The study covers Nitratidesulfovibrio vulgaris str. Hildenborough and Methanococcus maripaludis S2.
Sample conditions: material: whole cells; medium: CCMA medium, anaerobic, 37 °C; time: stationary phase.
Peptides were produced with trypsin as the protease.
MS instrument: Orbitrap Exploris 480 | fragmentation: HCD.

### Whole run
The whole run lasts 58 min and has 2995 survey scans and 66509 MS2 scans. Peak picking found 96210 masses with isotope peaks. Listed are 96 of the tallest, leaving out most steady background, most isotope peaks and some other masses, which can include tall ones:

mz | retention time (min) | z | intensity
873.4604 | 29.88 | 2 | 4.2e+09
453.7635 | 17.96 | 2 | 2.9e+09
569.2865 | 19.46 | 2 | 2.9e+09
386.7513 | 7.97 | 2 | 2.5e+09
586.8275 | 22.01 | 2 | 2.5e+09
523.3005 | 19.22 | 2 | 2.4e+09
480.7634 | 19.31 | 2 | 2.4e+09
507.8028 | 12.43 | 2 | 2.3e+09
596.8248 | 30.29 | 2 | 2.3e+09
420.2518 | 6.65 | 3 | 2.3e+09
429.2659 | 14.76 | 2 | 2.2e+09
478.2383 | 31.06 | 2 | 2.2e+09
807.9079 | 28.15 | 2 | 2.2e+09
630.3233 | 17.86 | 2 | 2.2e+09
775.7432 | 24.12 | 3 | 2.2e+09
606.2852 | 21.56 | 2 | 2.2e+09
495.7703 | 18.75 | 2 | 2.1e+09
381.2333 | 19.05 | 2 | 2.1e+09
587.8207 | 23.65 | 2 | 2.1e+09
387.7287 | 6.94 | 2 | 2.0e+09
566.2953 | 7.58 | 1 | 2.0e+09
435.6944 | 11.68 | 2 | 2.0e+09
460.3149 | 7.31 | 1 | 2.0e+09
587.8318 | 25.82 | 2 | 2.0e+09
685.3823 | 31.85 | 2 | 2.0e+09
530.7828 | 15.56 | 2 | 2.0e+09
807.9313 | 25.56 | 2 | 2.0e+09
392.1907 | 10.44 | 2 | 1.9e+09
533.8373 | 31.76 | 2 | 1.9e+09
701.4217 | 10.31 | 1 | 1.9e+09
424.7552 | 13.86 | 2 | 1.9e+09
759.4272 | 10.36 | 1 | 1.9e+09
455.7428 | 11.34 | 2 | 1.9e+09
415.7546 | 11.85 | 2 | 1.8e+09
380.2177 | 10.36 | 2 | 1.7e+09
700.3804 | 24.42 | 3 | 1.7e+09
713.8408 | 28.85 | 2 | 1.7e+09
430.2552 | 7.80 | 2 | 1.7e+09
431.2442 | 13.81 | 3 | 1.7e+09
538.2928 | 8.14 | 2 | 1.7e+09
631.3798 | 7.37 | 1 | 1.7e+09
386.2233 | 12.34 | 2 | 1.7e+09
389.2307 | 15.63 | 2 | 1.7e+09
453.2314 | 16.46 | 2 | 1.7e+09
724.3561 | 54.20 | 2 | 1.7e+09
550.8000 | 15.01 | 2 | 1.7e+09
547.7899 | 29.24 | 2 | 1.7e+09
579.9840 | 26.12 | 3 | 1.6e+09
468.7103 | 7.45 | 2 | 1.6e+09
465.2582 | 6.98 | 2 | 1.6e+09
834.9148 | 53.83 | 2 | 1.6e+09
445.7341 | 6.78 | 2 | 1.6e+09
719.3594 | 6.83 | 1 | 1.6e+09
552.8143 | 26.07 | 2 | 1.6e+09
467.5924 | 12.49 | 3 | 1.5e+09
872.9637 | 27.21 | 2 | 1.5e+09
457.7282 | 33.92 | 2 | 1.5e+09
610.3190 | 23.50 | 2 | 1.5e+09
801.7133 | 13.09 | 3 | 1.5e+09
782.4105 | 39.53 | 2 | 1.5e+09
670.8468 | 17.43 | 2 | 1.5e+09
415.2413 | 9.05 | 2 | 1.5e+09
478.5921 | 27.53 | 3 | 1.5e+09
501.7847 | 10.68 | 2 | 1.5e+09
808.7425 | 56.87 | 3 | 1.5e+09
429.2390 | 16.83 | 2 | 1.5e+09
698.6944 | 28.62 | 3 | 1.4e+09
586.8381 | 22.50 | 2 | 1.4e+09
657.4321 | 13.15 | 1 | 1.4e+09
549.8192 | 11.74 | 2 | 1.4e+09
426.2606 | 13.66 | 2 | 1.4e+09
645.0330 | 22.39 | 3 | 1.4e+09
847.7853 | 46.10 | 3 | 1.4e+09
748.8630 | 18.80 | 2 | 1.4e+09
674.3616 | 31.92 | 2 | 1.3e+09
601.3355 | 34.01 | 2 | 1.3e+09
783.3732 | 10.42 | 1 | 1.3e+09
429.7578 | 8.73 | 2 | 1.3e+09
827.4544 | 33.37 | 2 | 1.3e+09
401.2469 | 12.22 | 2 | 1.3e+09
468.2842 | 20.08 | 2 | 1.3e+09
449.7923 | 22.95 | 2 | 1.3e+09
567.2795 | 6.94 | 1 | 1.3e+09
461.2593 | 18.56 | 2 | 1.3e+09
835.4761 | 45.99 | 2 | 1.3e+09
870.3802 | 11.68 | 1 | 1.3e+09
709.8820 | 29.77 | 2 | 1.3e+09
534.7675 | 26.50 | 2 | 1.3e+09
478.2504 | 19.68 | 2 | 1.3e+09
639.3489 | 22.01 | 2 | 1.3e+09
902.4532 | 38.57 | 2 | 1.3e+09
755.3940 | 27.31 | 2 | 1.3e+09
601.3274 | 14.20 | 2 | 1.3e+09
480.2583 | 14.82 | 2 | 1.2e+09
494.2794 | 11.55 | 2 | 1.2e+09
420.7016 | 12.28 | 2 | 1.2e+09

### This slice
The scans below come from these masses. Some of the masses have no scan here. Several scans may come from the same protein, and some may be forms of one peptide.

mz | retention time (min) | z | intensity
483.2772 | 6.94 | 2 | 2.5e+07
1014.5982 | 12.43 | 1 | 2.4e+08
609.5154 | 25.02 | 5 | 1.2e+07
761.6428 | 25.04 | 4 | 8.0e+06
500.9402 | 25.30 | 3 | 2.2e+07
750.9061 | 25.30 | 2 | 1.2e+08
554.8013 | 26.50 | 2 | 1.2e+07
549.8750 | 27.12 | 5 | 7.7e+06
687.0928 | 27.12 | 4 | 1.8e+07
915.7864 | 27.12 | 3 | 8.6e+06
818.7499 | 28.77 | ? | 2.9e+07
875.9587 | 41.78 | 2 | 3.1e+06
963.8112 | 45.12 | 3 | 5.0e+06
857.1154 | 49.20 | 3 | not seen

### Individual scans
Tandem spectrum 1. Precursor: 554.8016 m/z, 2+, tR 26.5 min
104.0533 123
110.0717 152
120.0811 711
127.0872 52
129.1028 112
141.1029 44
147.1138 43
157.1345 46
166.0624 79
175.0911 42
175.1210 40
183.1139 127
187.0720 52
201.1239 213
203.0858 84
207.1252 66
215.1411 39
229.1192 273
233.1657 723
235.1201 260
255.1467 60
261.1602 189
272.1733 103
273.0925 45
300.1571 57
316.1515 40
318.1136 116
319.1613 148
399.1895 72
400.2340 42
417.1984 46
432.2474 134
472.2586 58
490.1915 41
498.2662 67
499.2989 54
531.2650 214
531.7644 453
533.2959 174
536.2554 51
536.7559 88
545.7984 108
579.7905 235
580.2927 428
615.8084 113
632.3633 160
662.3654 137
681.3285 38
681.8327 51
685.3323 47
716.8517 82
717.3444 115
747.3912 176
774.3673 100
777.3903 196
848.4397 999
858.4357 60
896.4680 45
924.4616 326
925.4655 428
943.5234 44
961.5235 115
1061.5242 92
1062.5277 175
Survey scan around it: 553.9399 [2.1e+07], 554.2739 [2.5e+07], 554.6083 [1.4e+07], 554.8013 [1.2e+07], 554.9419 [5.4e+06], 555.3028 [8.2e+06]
Assignment: FLTDVTIGDK (prob. 0.99)
Explained peaks:
mz,ion
120.0811,imm. F
129.1028,y1-H2O
147.1138,y1
233.1657,a2
261.1602,b2
316.1515,int. TDV
319.1613,y3
417.1984,int. TDVT
432.2474,y4
472.2586,y9-H2O²⁺
533.2959,y5
545.7984,precursor-H2O²⁺
632.3633,y6
747.3912,y7
848.4397,y8
961.5235,y9
Likely co-fragmented peptide: LDAMAPHFDYVQPR [z=3] - y1 175.1210, b2 229.1192, y2 272.1733, b3 300.1571, y3 400.2340, y4 499.2989, y5 662.3654, y6 777.3903, y7 924.4616, y8 1061.5242

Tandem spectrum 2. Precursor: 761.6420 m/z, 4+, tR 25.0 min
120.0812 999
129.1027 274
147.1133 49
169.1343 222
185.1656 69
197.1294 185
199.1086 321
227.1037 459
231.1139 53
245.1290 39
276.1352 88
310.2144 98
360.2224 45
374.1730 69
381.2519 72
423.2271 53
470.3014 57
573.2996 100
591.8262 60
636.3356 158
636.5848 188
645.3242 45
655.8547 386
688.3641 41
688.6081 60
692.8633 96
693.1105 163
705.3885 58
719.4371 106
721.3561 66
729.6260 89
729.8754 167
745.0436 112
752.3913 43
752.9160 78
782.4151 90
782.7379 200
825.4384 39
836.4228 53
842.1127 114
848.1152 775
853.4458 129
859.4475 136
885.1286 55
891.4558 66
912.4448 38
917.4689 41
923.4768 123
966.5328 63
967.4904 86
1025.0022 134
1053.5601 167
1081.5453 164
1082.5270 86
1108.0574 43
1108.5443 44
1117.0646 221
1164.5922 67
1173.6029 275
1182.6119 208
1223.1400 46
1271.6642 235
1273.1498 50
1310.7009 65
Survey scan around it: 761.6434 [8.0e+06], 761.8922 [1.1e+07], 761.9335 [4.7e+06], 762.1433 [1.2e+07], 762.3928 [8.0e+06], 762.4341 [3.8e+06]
Assignment: GAFPEPVLALDTDYRTDGKYDHHKVAK (prob. 0.90)
Explained peaks:
mz,ion
120.0812,imm. F
129.1027,y1-H2O
147.1133,y1
169.1343,int. PV-CO
197.1294,int. PV
199.1086,int. PE-CO
227.1037,int. PE
245.1290,int. FP
276.1352,b3
310.2144,int. PVL
360.2224,y6²⁺
374.1730,int. FPE
381.2519,int. PVLA
423.2271,int. PEPV
573.2996,y14³⁺
591.8262,y10²⁺
645.3242,y16³⁺
692.8633,y24⁴⁺
693.1105,y24⁴⁺ iso1
719.4371,y6
721.3561,y18³⁺
729.6260,y25⁴⁺
729.8754,y25⁴⁺ iso1
745.0436,y19³⁺
782.7379,y20³⁺
848.1152,y22³⁺
859.4475,y14²⁺
923.4768,y24³⁺
967.4904,y16²⁺
1025.0022,y17²⁺
1081.5453,y18²⁺
1108.0574,y19-H2O²⁺
1108.5443,y19-NH3²⁺
1117.0646,y19²⁺
1164.5922,y20-H2O²⁺
1173.6029,y20²⁺
1223.1400,y21²⁺
1271.6642,y22²⁺

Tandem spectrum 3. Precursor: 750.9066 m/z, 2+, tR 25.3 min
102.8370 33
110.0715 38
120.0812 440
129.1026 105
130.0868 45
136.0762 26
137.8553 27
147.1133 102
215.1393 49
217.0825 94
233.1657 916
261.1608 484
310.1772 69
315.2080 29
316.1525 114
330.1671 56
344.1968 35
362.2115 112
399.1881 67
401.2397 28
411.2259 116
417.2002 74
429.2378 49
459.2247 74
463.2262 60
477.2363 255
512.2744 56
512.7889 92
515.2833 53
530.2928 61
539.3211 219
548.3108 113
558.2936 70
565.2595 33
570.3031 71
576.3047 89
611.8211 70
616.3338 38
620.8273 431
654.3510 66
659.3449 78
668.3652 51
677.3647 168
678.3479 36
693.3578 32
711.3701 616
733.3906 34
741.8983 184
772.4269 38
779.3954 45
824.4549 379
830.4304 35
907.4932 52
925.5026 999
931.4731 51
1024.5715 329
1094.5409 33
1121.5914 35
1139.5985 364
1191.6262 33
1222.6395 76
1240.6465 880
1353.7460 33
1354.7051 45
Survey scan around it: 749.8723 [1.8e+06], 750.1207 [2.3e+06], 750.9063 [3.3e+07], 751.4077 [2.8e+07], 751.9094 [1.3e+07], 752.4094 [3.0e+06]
Compared with scan 1, the neutral mass is about 392.21 Da heavier. Recurring here: that scan's b2 and y1. Shifted by that mass: scan 1's y3 to 711.3701 (y6 here), y4 to 824.4549 (y7 here), y5 to 925.5026 (y8 here), y6 to 1024.5715 (y9 here), y7 to 1139.5985 (y10 here).
Assignment: FLTDVTIGDKTYK (prob. 0.99)
Explained peaks:
mz,ion
120.0812,imm. F
129.1026,y1-H2O
130.0868,y1-NH3
136.0762,imm. Y
147.1133,y1
215.1393,int. LT
217.0825,int. TD
233.1657,a2
261.1608,b2
310.1772,y2
316.1525,int. TDV
330.1671,int. LTD
344.1968,b3-H2O
362.2115,b3
411.2259,y3
417.2002,int. TDVT
429.2378,int. LTDV
459.2247,b4-H2O
477.2363,b4
512.7889,y9²⁺
539.3211,y4
548.3108,a5
558.2936,b5-H2O
570.3031,y10²⁺
576.3047,b5
611.8211,y11-H2O²⁺
620.8273,y11²⁺
654.3510,y5
659.3449,b6-H2O
668.3652,y12-H2O²⁺
677.3647,y12²⁺
693.3578,y6-H2O
711.3701,y6
741.8983,precursor-H2O²⁺
772.4269,b7-H2O
824.4549,y7
907.4932,y8-H2O
925.5026,y8
1024.5715,y9
1121.5914,y10-H2O
1139.5985,y10
1191.6262,b11
1222.6395,y11-H2O
1240.6465,y11
1354.7051,b12

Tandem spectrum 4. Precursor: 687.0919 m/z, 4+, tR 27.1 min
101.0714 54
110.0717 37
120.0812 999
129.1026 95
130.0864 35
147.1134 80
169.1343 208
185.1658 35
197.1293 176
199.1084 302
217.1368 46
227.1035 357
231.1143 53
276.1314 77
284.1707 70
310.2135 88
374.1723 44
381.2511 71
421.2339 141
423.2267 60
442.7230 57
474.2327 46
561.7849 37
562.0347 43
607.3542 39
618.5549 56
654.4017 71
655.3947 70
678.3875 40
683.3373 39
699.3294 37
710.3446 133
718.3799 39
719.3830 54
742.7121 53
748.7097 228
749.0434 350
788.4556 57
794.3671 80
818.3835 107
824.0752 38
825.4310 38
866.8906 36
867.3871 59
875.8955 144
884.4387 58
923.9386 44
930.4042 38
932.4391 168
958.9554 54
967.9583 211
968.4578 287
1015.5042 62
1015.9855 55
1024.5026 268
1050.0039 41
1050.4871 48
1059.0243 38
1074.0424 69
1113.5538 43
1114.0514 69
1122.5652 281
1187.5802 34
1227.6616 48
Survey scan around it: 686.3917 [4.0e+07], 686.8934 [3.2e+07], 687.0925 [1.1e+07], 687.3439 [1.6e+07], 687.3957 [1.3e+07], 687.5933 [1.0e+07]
Against scan 2, this peptide measures about 298.20 Da lighter. Recurring here: that scan's b3 and y1. Moved by the same mass, divided by the ion's charge: scan 2's y6 to 421.2339 (y3 here), y10²⁺ to 442.7230 (y7²⁺ here), y14²⁺ to 710.3446 (y11²⁺ here), y16²⁺ to 818.3835 (y13²⁺ here), y17²⁺ to 875.8955 (y14²⁺ here).
Assignment: GAFPEPVLALDTDYRTDGKYDHHK (prob. 0.99)
Explained peaks:
mz,ion
101.0714,a2
110.0717,imm. H
120.0812,imm. F
129.1026,y1-H2O
130.0864,y1-NH3
147.1134,y1
169.1343,int. PV-CO
197.1293,int. PV
199.1084,int. PE-CO
227.1035,int. PE
276.1314,b3
284.1707,y2
310.2135,int. PVL
374.1723,int. FPE
381.2511,int. PVLA
421.2339,y3
423.2267,int. PEPV
442.7230,y7²⁺
683.3373,y17³⁺
699.3294,y5
710.3446,y11²⁺
748.7097,y19³⁺
749.0434,y19³⁺ iso1
818.3835,y13²⁺
824.0752,y21³⁺
866.8906,y14-H2O²⁺
867.3871,y14-NH3²⁺
875.8955,y14²⁺
884.4387,y7
923.9386,y15-NH3²⁺
932.4391,y15²⁺
958.9554,y16-H2O²⁺
967.9583,y16²⁺
968.4578,y16²⁺ iso1
1015.5042,b19-NH3²⁺
1015.9855,y17-NH3²⁺
1024.5026,y17²⁺
1074.0424,y18²⁺
1113.5538,y19-H2O²⁺
1114.0514,y19-NH3²⁺
1122.5652,y19²⁺

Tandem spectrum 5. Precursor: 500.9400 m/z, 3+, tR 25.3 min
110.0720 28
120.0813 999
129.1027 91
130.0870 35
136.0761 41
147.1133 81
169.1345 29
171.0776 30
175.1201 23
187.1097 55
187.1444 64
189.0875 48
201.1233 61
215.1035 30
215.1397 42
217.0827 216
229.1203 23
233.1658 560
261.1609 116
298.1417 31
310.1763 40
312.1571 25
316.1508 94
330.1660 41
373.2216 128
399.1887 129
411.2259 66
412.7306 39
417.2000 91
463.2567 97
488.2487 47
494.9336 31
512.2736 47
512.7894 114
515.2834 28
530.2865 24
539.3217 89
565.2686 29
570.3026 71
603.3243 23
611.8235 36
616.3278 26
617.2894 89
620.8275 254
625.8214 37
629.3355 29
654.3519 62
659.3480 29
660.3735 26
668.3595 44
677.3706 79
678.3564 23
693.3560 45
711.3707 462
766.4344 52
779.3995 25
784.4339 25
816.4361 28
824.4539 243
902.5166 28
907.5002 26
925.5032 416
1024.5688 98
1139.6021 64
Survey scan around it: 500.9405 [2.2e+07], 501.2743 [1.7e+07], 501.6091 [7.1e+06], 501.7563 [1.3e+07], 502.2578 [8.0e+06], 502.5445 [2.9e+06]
The same neutral mass as scan 3, at another charge and at about the same time. Shared peaks include scan 3's y7, y8, y9, y9²⁺, y10, y10²⁺, y11²⁺ and y12²⁺.
Assignment: FLTDVTIGDKTYK (prob. 0.99)
Explained peaks:
mz,ion
120.0813,imm. F
129.1027,y1-H2O
130.0870,y1-NH3
136.0761,imm. Y
147.1133,y1
187.1097,int. DV-CO
187.1444,int. LT-CO
189.0875,int. TD-CO
201.1233,int. VT
215.1035,int. DV
215.1397,int. LT
217.0827,int. TD
233.1658,a2
261.1609,b2
298.1417,int. TDV-H2O
310.1763,y2
312.1571,int. LTD-H2O
316.1508,int. TDV
330.1660,int. LTD
411.2259,y3
412.7306,y7²⁺
417.2000,int. TDVT
463.2567,y8²⁺
494.9336,precursor-H2O³⁺
512.7894,y9²⁺
539.3217,y4
570.3026,y10²⁺
611.8235,y11-H2O²⁺
620.8275,y11²⁺
654.3519,y5
659.3480,b6-H2O
668.3595,y12-H2O²⁺
677.3706,y12²⁺
693.3560,y6-H2O
711.3707,y6
824.4539,y7
907.5002,y8-H2O
925.5032,y8
1024.5688,y9
1139.6021,y10

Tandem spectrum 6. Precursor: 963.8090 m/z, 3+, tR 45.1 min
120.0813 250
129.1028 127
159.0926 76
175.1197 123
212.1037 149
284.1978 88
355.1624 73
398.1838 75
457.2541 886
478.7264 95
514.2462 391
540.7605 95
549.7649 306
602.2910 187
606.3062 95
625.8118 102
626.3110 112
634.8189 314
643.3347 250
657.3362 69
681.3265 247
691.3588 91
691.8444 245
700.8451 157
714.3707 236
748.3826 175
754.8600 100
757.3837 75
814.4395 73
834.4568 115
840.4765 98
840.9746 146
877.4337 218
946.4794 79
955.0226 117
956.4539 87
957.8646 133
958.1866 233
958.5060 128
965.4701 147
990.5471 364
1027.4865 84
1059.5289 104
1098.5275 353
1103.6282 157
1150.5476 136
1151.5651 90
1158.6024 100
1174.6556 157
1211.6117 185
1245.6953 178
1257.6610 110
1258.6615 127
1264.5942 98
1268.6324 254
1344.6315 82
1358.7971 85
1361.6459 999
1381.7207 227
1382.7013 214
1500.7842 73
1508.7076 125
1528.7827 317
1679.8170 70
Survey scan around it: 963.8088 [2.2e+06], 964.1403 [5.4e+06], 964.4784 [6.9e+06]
Assignment: DRTQTPEQAAIGLFPNWSYAWPANR (prob. 0.99)
Explained peaks:
mz,ion
120.0813,imm. F
159.0926,imm. W
175.1197,y1
212.1037,int. PN
284.1978,int. IGL
355.1624,int. PEQ
398.1838,int. PNW
457.2541,y4
478.7264,b8²⁺
514.2462,b9²⁺
540.7605,b10-H2O²⁺
549.7649,b10²⁺
602.2910,b5
606.3062,b11²⁺
625.8118,b12-H2O²⁺
626.3110,y5-NH3
634.8189,b12²⁺
643.3347,y5
681.3265,y11²⁺
691.3588,b13²⁺
714.3707,y6
754.8600,y12²⁺
877.4337,y7
956.4539,b8
1027.4865,b9
1098.5275,b10
1150.5476,y9
1211.6117,b11
1264.5942,y10
1268.6324,b12
1361.6459,y11
1381.7207,b13
1500.7842,a14
1508.7076,y12
1528.7827,b14

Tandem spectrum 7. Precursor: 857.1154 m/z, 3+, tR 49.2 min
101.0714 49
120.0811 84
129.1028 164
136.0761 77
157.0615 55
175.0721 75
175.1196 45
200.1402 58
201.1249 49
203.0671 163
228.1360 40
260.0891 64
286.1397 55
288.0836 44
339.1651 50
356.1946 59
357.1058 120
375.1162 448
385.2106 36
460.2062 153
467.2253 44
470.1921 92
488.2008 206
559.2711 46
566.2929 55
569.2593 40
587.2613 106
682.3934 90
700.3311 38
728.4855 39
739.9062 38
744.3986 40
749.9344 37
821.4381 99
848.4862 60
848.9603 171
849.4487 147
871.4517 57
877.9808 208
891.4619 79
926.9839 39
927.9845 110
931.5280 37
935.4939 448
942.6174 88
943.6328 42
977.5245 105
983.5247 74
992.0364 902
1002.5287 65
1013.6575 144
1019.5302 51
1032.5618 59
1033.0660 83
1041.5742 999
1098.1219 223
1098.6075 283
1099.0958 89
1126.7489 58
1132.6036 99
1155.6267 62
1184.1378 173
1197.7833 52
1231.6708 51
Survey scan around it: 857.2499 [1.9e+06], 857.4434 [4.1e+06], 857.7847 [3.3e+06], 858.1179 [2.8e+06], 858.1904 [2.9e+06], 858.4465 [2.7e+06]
Assignment: SDGDIVLDLYDEIRKLYREEK (prob. 0.99)
Explained peaks:
mz,ion
129.1028,y1-H2O
136.0761,imm. Y
175.0721,a2
203.0671,b2
260.0891,b3
286.1397,int. GDI
288.0836,int. DGD
357.1058,b4-H2O
375.1162,b4
385.2106,int. GDIV
460.2062,a5
470.1921,b5-H2O
488.2008,b5
569.2593,b6-H2O
682.3934,y10²⁺
739.9062,y11²⁺
821.4381,y12²⁺
877.9808,y13²⁺
926.9839,y14-NH3²⁺
935.4939,y14²⁺
983.5247,y15-NH3²⁺
992.0364,y15²⁺
1032.5618,y16-H2O²⁺
1033.0660,y16-NH3²⁺
1041.5742,y16²⁺
1098.1219,y17²⁺
1155.6267,y18²⁺
1184.1378,y19²⁺

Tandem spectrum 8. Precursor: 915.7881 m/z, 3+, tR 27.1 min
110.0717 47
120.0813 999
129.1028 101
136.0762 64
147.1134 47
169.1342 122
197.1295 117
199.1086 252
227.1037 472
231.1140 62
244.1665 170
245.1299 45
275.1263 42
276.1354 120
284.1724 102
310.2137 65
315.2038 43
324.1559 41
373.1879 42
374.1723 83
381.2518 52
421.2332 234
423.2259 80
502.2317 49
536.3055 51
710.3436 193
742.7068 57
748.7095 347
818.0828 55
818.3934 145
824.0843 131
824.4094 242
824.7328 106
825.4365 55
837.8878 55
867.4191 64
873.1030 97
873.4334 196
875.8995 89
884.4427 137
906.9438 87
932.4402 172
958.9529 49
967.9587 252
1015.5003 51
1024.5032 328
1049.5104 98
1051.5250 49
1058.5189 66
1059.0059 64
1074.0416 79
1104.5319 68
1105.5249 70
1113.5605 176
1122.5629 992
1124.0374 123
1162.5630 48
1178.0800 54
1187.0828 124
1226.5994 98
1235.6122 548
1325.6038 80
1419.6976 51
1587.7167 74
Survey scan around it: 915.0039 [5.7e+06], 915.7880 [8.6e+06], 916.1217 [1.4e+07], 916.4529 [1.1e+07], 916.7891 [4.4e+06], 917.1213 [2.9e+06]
Same neutral mass as scan 4, at another charge and at about the same time. The peaks in common include that scan's y11²⁺, y13²⁺, y14²⁺, y15²⁺, y16²⁺, y17²⁺, y18²⁺ and y19²⁺.
Assignment: GAFPEPVLALDTDYRTDGKYDHHK (prob. 0.99)
Explained peaks:
mz,ion
110.0717,imm. H
120.0813,imm. F
129.1028,y1-H2O
136.0762,imm. Y
147.1134,y1
169.1342,int. PV-CO
197.1295,int. PV
199.1086,int. PE-CO
227.1037,int. PE
245.1299,int. FP
275.1263,int. HH
276.1354,b3
284.1724,y2
310.2137,int. PVL
324.1559,int. PEP
373.1879,b4
374.1723,int. FPE
381.2518,int. PVLA
421.2332,y3
423.2259,int. PEPV
502.2317,b5
710.3436,y11²⁺
818.3934,y13²⁺
867.4191,y7-NH3
873.1030,y22³⁺
873.4334,y22³⁺ iso1
875.8995,y14²⁺
884.4427,y7
932.4402,y15²⁺
958.9529,y16-H2O²⁺
967.9587,y16²⁺
1015.5003,b19-NH3²⁺
1024.5032,y17²⁺
1074.0416,y18²⁺
1113.5605,y19-H2O²⁺
1122.5629,y19²⁺
1178.0800,y20-H2O²⁺
1187.0828,y20²⁺
1226.5994,y21-H2O²⁺
1235.6122,y21²⁺
1419.6976,y11

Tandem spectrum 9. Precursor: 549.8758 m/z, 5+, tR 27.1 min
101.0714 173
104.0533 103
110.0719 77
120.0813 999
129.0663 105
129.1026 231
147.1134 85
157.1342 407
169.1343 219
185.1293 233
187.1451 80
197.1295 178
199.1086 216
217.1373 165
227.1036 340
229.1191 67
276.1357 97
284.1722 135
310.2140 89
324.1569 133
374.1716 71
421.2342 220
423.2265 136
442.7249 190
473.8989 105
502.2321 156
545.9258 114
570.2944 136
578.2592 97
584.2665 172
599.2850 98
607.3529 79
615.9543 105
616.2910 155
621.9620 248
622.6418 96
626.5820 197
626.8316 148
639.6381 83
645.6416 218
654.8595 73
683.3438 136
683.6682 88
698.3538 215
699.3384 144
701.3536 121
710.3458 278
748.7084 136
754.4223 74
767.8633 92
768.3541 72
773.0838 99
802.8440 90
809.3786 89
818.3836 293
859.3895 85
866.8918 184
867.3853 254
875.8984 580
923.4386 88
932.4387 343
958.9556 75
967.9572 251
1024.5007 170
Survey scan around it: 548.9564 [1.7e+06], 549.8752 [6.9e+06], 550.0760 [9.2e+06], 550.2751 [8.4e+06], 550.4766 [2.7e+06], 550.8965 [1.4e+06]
Same neutral mass as scan 8, at another charge and at about the same time. The peaks in common include that scan's y2, y3, y11²⁺, y13²⁺, y14²⁺, y15²⁺, y16²⁺ and y17²⁺.
Assignment: GAFPEPVLALDTDYRTDGKYDHHK (prob. 0.99)
Explained peaks:
mz,ion
101.0714,a2
110.0719,imm. H
120.0813,imm. F
129.0663,b2
129.1026,y1-H2O
147.1134,y1
157.1342,int. LA-CO
169.1343,int. PV-CO
185.1293,int. LA
197.1295,int. PV
199.1086,int. PE-CO
227.1036,int. PE
229.1191,int. LD
276.1357,b3
284.1722,y2
310.2140,int. PVL
324.1569,int. PEP
374.1716,int. FPE
421.2342,y3
423.2265,int. PEPV
442.7249,y7²⁺
473.8989,y11³⁺
502.2321,b5
545.9258,y13³⁺
584.2665,y14³⁺
599.2850,b6
621.9620,y15³⁺
645.6416,y16³⁺
698.3538,b7
710.3458,y11²⁺
748.7084,y19³⁺
767.8633,y12²⁺
809.3786,y13-H2O²⁺
818.3836,y13²⁺
866.8918,y14-H2O²⁺
867.3853,y14-NH3²⁺
875.8984,y14²⁺
923.4386,y15-H2O²⁺
932.4387,y15²⁺
958.9556,y16-H2O²⁺
967.9572,y16²⁺
1024.5007,y17²⁺

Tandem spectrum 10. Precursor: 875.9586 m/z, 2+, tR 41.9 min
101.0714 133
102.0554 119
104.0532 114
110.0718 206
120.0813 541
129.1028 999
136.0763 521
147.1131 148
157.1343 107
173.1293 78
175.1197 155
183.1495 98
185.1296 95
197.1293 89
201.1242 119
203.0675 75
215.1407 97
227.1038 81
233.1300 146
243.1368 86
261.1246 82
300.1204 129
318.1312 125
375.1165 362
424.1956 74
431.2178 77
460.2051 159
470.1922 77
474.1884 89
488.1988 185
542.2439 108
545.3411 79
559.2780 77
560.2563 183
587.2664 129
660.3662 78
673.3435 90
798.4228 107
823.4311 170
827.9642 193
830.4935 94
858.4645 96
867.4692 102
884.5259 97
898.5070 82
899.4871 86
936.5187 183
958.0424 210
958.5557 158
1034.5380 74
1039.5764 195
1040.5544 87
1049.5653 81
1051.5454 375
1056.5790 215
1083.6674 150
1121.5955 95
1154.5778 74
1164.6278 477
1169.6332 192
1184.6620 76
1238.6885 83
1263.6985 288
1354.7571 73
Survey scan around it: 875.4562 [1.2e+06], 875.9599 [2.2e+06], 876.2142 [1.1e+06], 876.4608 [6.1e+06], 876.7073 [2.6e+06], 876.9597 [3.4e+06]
Relative to scan 7, the neutral mass is about 818.42 Da lighter. Shared peaks include scan 7's b2, b4 and b5.
Assignment: SDGDIVLDLYDEIRK (prob. 0.90)
Explained peaks:
mz,ion
102.0554,imm. E
129.1028,y1-H2O
136.0763,imm. Y
147.1131,y1
203.0675,b2
375.1165,b4
460.2051,a5
470.1922,b5-H2O
488.1988,b5
545.3411,y4
587.2664,b6
660.3662,y5
823.4311,y6
936.5187,y7
1051.5454,y8
1164.6278,y9
1263.6985,y10
Likely co-fragmented peptide: TSEIEIQTFDPYYFITAQGLKPEPVKMEVK [z=4] - b3 318.1312, b4 431.2178, b5 560.2563, b6 673.3435, y9 1056.5790

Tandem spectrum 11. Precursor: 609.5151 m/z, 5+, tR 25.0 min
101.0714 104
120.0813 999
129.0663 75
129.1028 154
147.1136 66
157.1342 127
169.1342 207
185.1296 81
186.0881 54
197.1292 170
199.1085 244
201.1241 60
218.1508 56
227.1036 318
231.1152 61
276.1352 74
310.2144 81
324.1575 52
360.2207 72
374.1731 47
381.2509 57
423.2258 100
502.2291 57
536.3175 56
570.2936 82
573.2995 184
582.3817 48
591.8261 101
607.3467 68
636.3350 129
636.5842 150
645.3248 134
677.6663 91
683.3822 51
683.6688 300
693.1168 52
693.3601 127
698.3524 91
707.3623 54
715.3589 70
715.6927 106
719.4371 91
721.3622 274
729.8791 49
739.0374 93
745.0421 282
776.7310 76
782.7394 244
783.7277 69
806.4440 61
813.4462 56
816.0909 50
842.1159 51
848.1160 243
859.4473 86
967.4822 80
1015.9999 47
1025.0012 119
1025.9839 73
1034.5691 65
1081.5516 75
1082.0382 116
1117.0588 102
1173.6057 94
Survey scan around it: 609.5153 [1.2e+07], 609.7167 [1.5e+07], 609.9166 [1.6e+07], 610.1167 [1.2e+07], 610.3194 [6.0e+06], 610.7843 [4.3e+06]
Same neutral mass as scan 2, in a different charge state and at about the same time. The peaks in common include scan 2's y17²⁺, y18²⁺, y18³⁺, y19²⁺, y19³⁺, y20²⁺, y20³⁺ and y22³⁺.
Assignment: GAFPEPVLALDTDYRTDGKYDHHKVAK (prob. 0.99)
Explained peaks:
mz,ion
101.0714,a2
120.0813,imm. F
129.0663,b2
129.1028,y1-H2O
147.1136,y1
157.1342,int. LA-CO
169.1342,int. PV-CO
185.1296,int. LA
197.1292,int. PV
199.1085,int. PE-CO
201.1241,y2-NH3
218.1508,y2
227.1036,int. PE
276.1352,b3
310.2144,int. PVL
324.1575,int. PEP
360.2207,y6²⁺
374.1731,int. FPE
381.2509,int. PVLA
423.2258,int. PEPV
502.2291,b5
573.2995,y14³⁺
582.3817,y5
591.8261,y10²⁺
607.3467,int. PEPVLA
645.3248,y16³⁺
683.6688,y17³⁺
698.3524,b7
719.4371,y6
721.3622,y18³⁺
745.0421,y19³⁺
782.7394,y20³⁺
848.1160,y22³⁺
859.4473,y14²⁺
967.4822,y16²⁺
1015.9999,y17-H2O²⁺
1025.0012,y17²⁺
1081.5516,y18²⁺
1117.0588,y19²⁺
1173.6057,y20²⁺

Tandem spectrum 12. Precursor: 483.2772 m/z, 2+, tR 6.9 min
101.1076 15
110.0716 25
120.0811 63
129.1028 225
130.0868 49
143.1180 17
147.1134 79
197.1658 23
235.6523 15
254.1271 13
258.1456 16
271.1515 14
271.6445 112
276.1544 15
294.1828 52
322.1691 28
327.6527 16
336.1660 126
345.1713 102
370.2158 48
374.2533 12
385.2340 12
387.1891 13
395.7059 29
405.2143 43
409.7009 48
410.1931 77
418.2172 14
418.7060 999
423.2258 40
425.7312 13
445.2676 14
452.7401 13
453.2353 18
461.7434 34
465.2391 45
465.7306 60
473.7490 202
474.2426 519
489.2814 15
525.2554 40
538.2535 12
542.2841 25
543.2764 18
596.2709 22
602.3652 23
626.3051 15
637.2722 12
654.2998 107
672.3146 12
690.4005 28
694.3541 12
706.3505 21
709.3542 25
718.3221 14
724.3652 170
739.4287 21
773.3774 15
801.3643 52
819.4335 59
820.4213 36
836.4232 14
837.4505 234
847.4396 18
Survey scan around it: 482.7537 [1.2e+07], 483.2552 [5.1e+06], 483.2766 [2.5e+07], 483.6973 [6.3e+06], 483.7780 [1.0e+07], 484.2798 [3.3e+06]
Assignment: KLYREEK (prob. 0.95)
Explained peaks:
mz,ion
101.1076,a1
129.1028,y1-H2O
130.0868,y1-NH3
147.1134,y1
258.1456,y2-H2O
276.1544,y2
387.1891,y3-H2O
690.4005,b5
706.3505,y5-H2O
724.3652,y5
819.4335,b6
820.4213,y6-NH3
837.4505,y6
Likely co-fragmented peptide: NRRDEFK [z=2] - b2 271.1515, y2 294.1828, y3 423.2258, y4 538.2535, b4 542.2841, y5 694.3541

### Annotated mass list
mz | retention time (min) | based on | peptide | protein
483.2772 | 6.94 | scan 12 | KLYREEK | fdnG-2
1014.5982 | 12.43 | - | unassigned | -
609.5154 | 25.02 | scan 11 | GAFPEPVLALDTDYRTDGKYDHHKVAK | fdnG-2
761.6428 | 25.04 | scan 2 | GAFPEPVLALDTDYRTDGKYDHHKVAK | fdnG-2
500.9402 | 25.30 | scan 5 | FLTDVTIGDKTYK | fdnG-2
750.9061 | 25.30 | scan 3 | FLTDVTIGDKTYK | fdnG-2
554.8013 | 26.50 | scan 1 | FLTDVTIGDK | fdnG-2
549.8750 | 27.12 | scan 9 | GAFPEPVLALDTDYRTDGKYDHHK | fdnG-2
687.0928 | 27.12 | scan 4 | GAFPEPVLALDTDYRTDGKYDHHK | fdnG-2
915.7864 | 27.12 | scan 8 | GAFPEPVLALDTDYRTDGKYDHHK | fdnG-2
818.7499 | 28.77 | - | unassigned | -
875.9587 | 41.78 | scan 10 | SDGDIVLDLYDEIRK | fdnG-2
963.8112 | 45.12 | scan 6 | DRTQTPEQAAIGLFPNWSYAWPANR | fdnG-2
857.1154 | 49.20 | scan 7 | SDGDIVLDLYDEIRKLYREEK | fdnG-2

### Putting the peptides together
- Scans 1, 2, 3, 4, 5, 6, 7, 8, 9, 10, 11 and 12: 8 peptides of Formate dehydrogenase, alpha subunit, selenocysteine-containing (fdnG-2, Q728X0, Nitratidesulfovibrio vulgaris). These scans cover residues 639-686, 692-704 and 743-767 of its 1003 residues.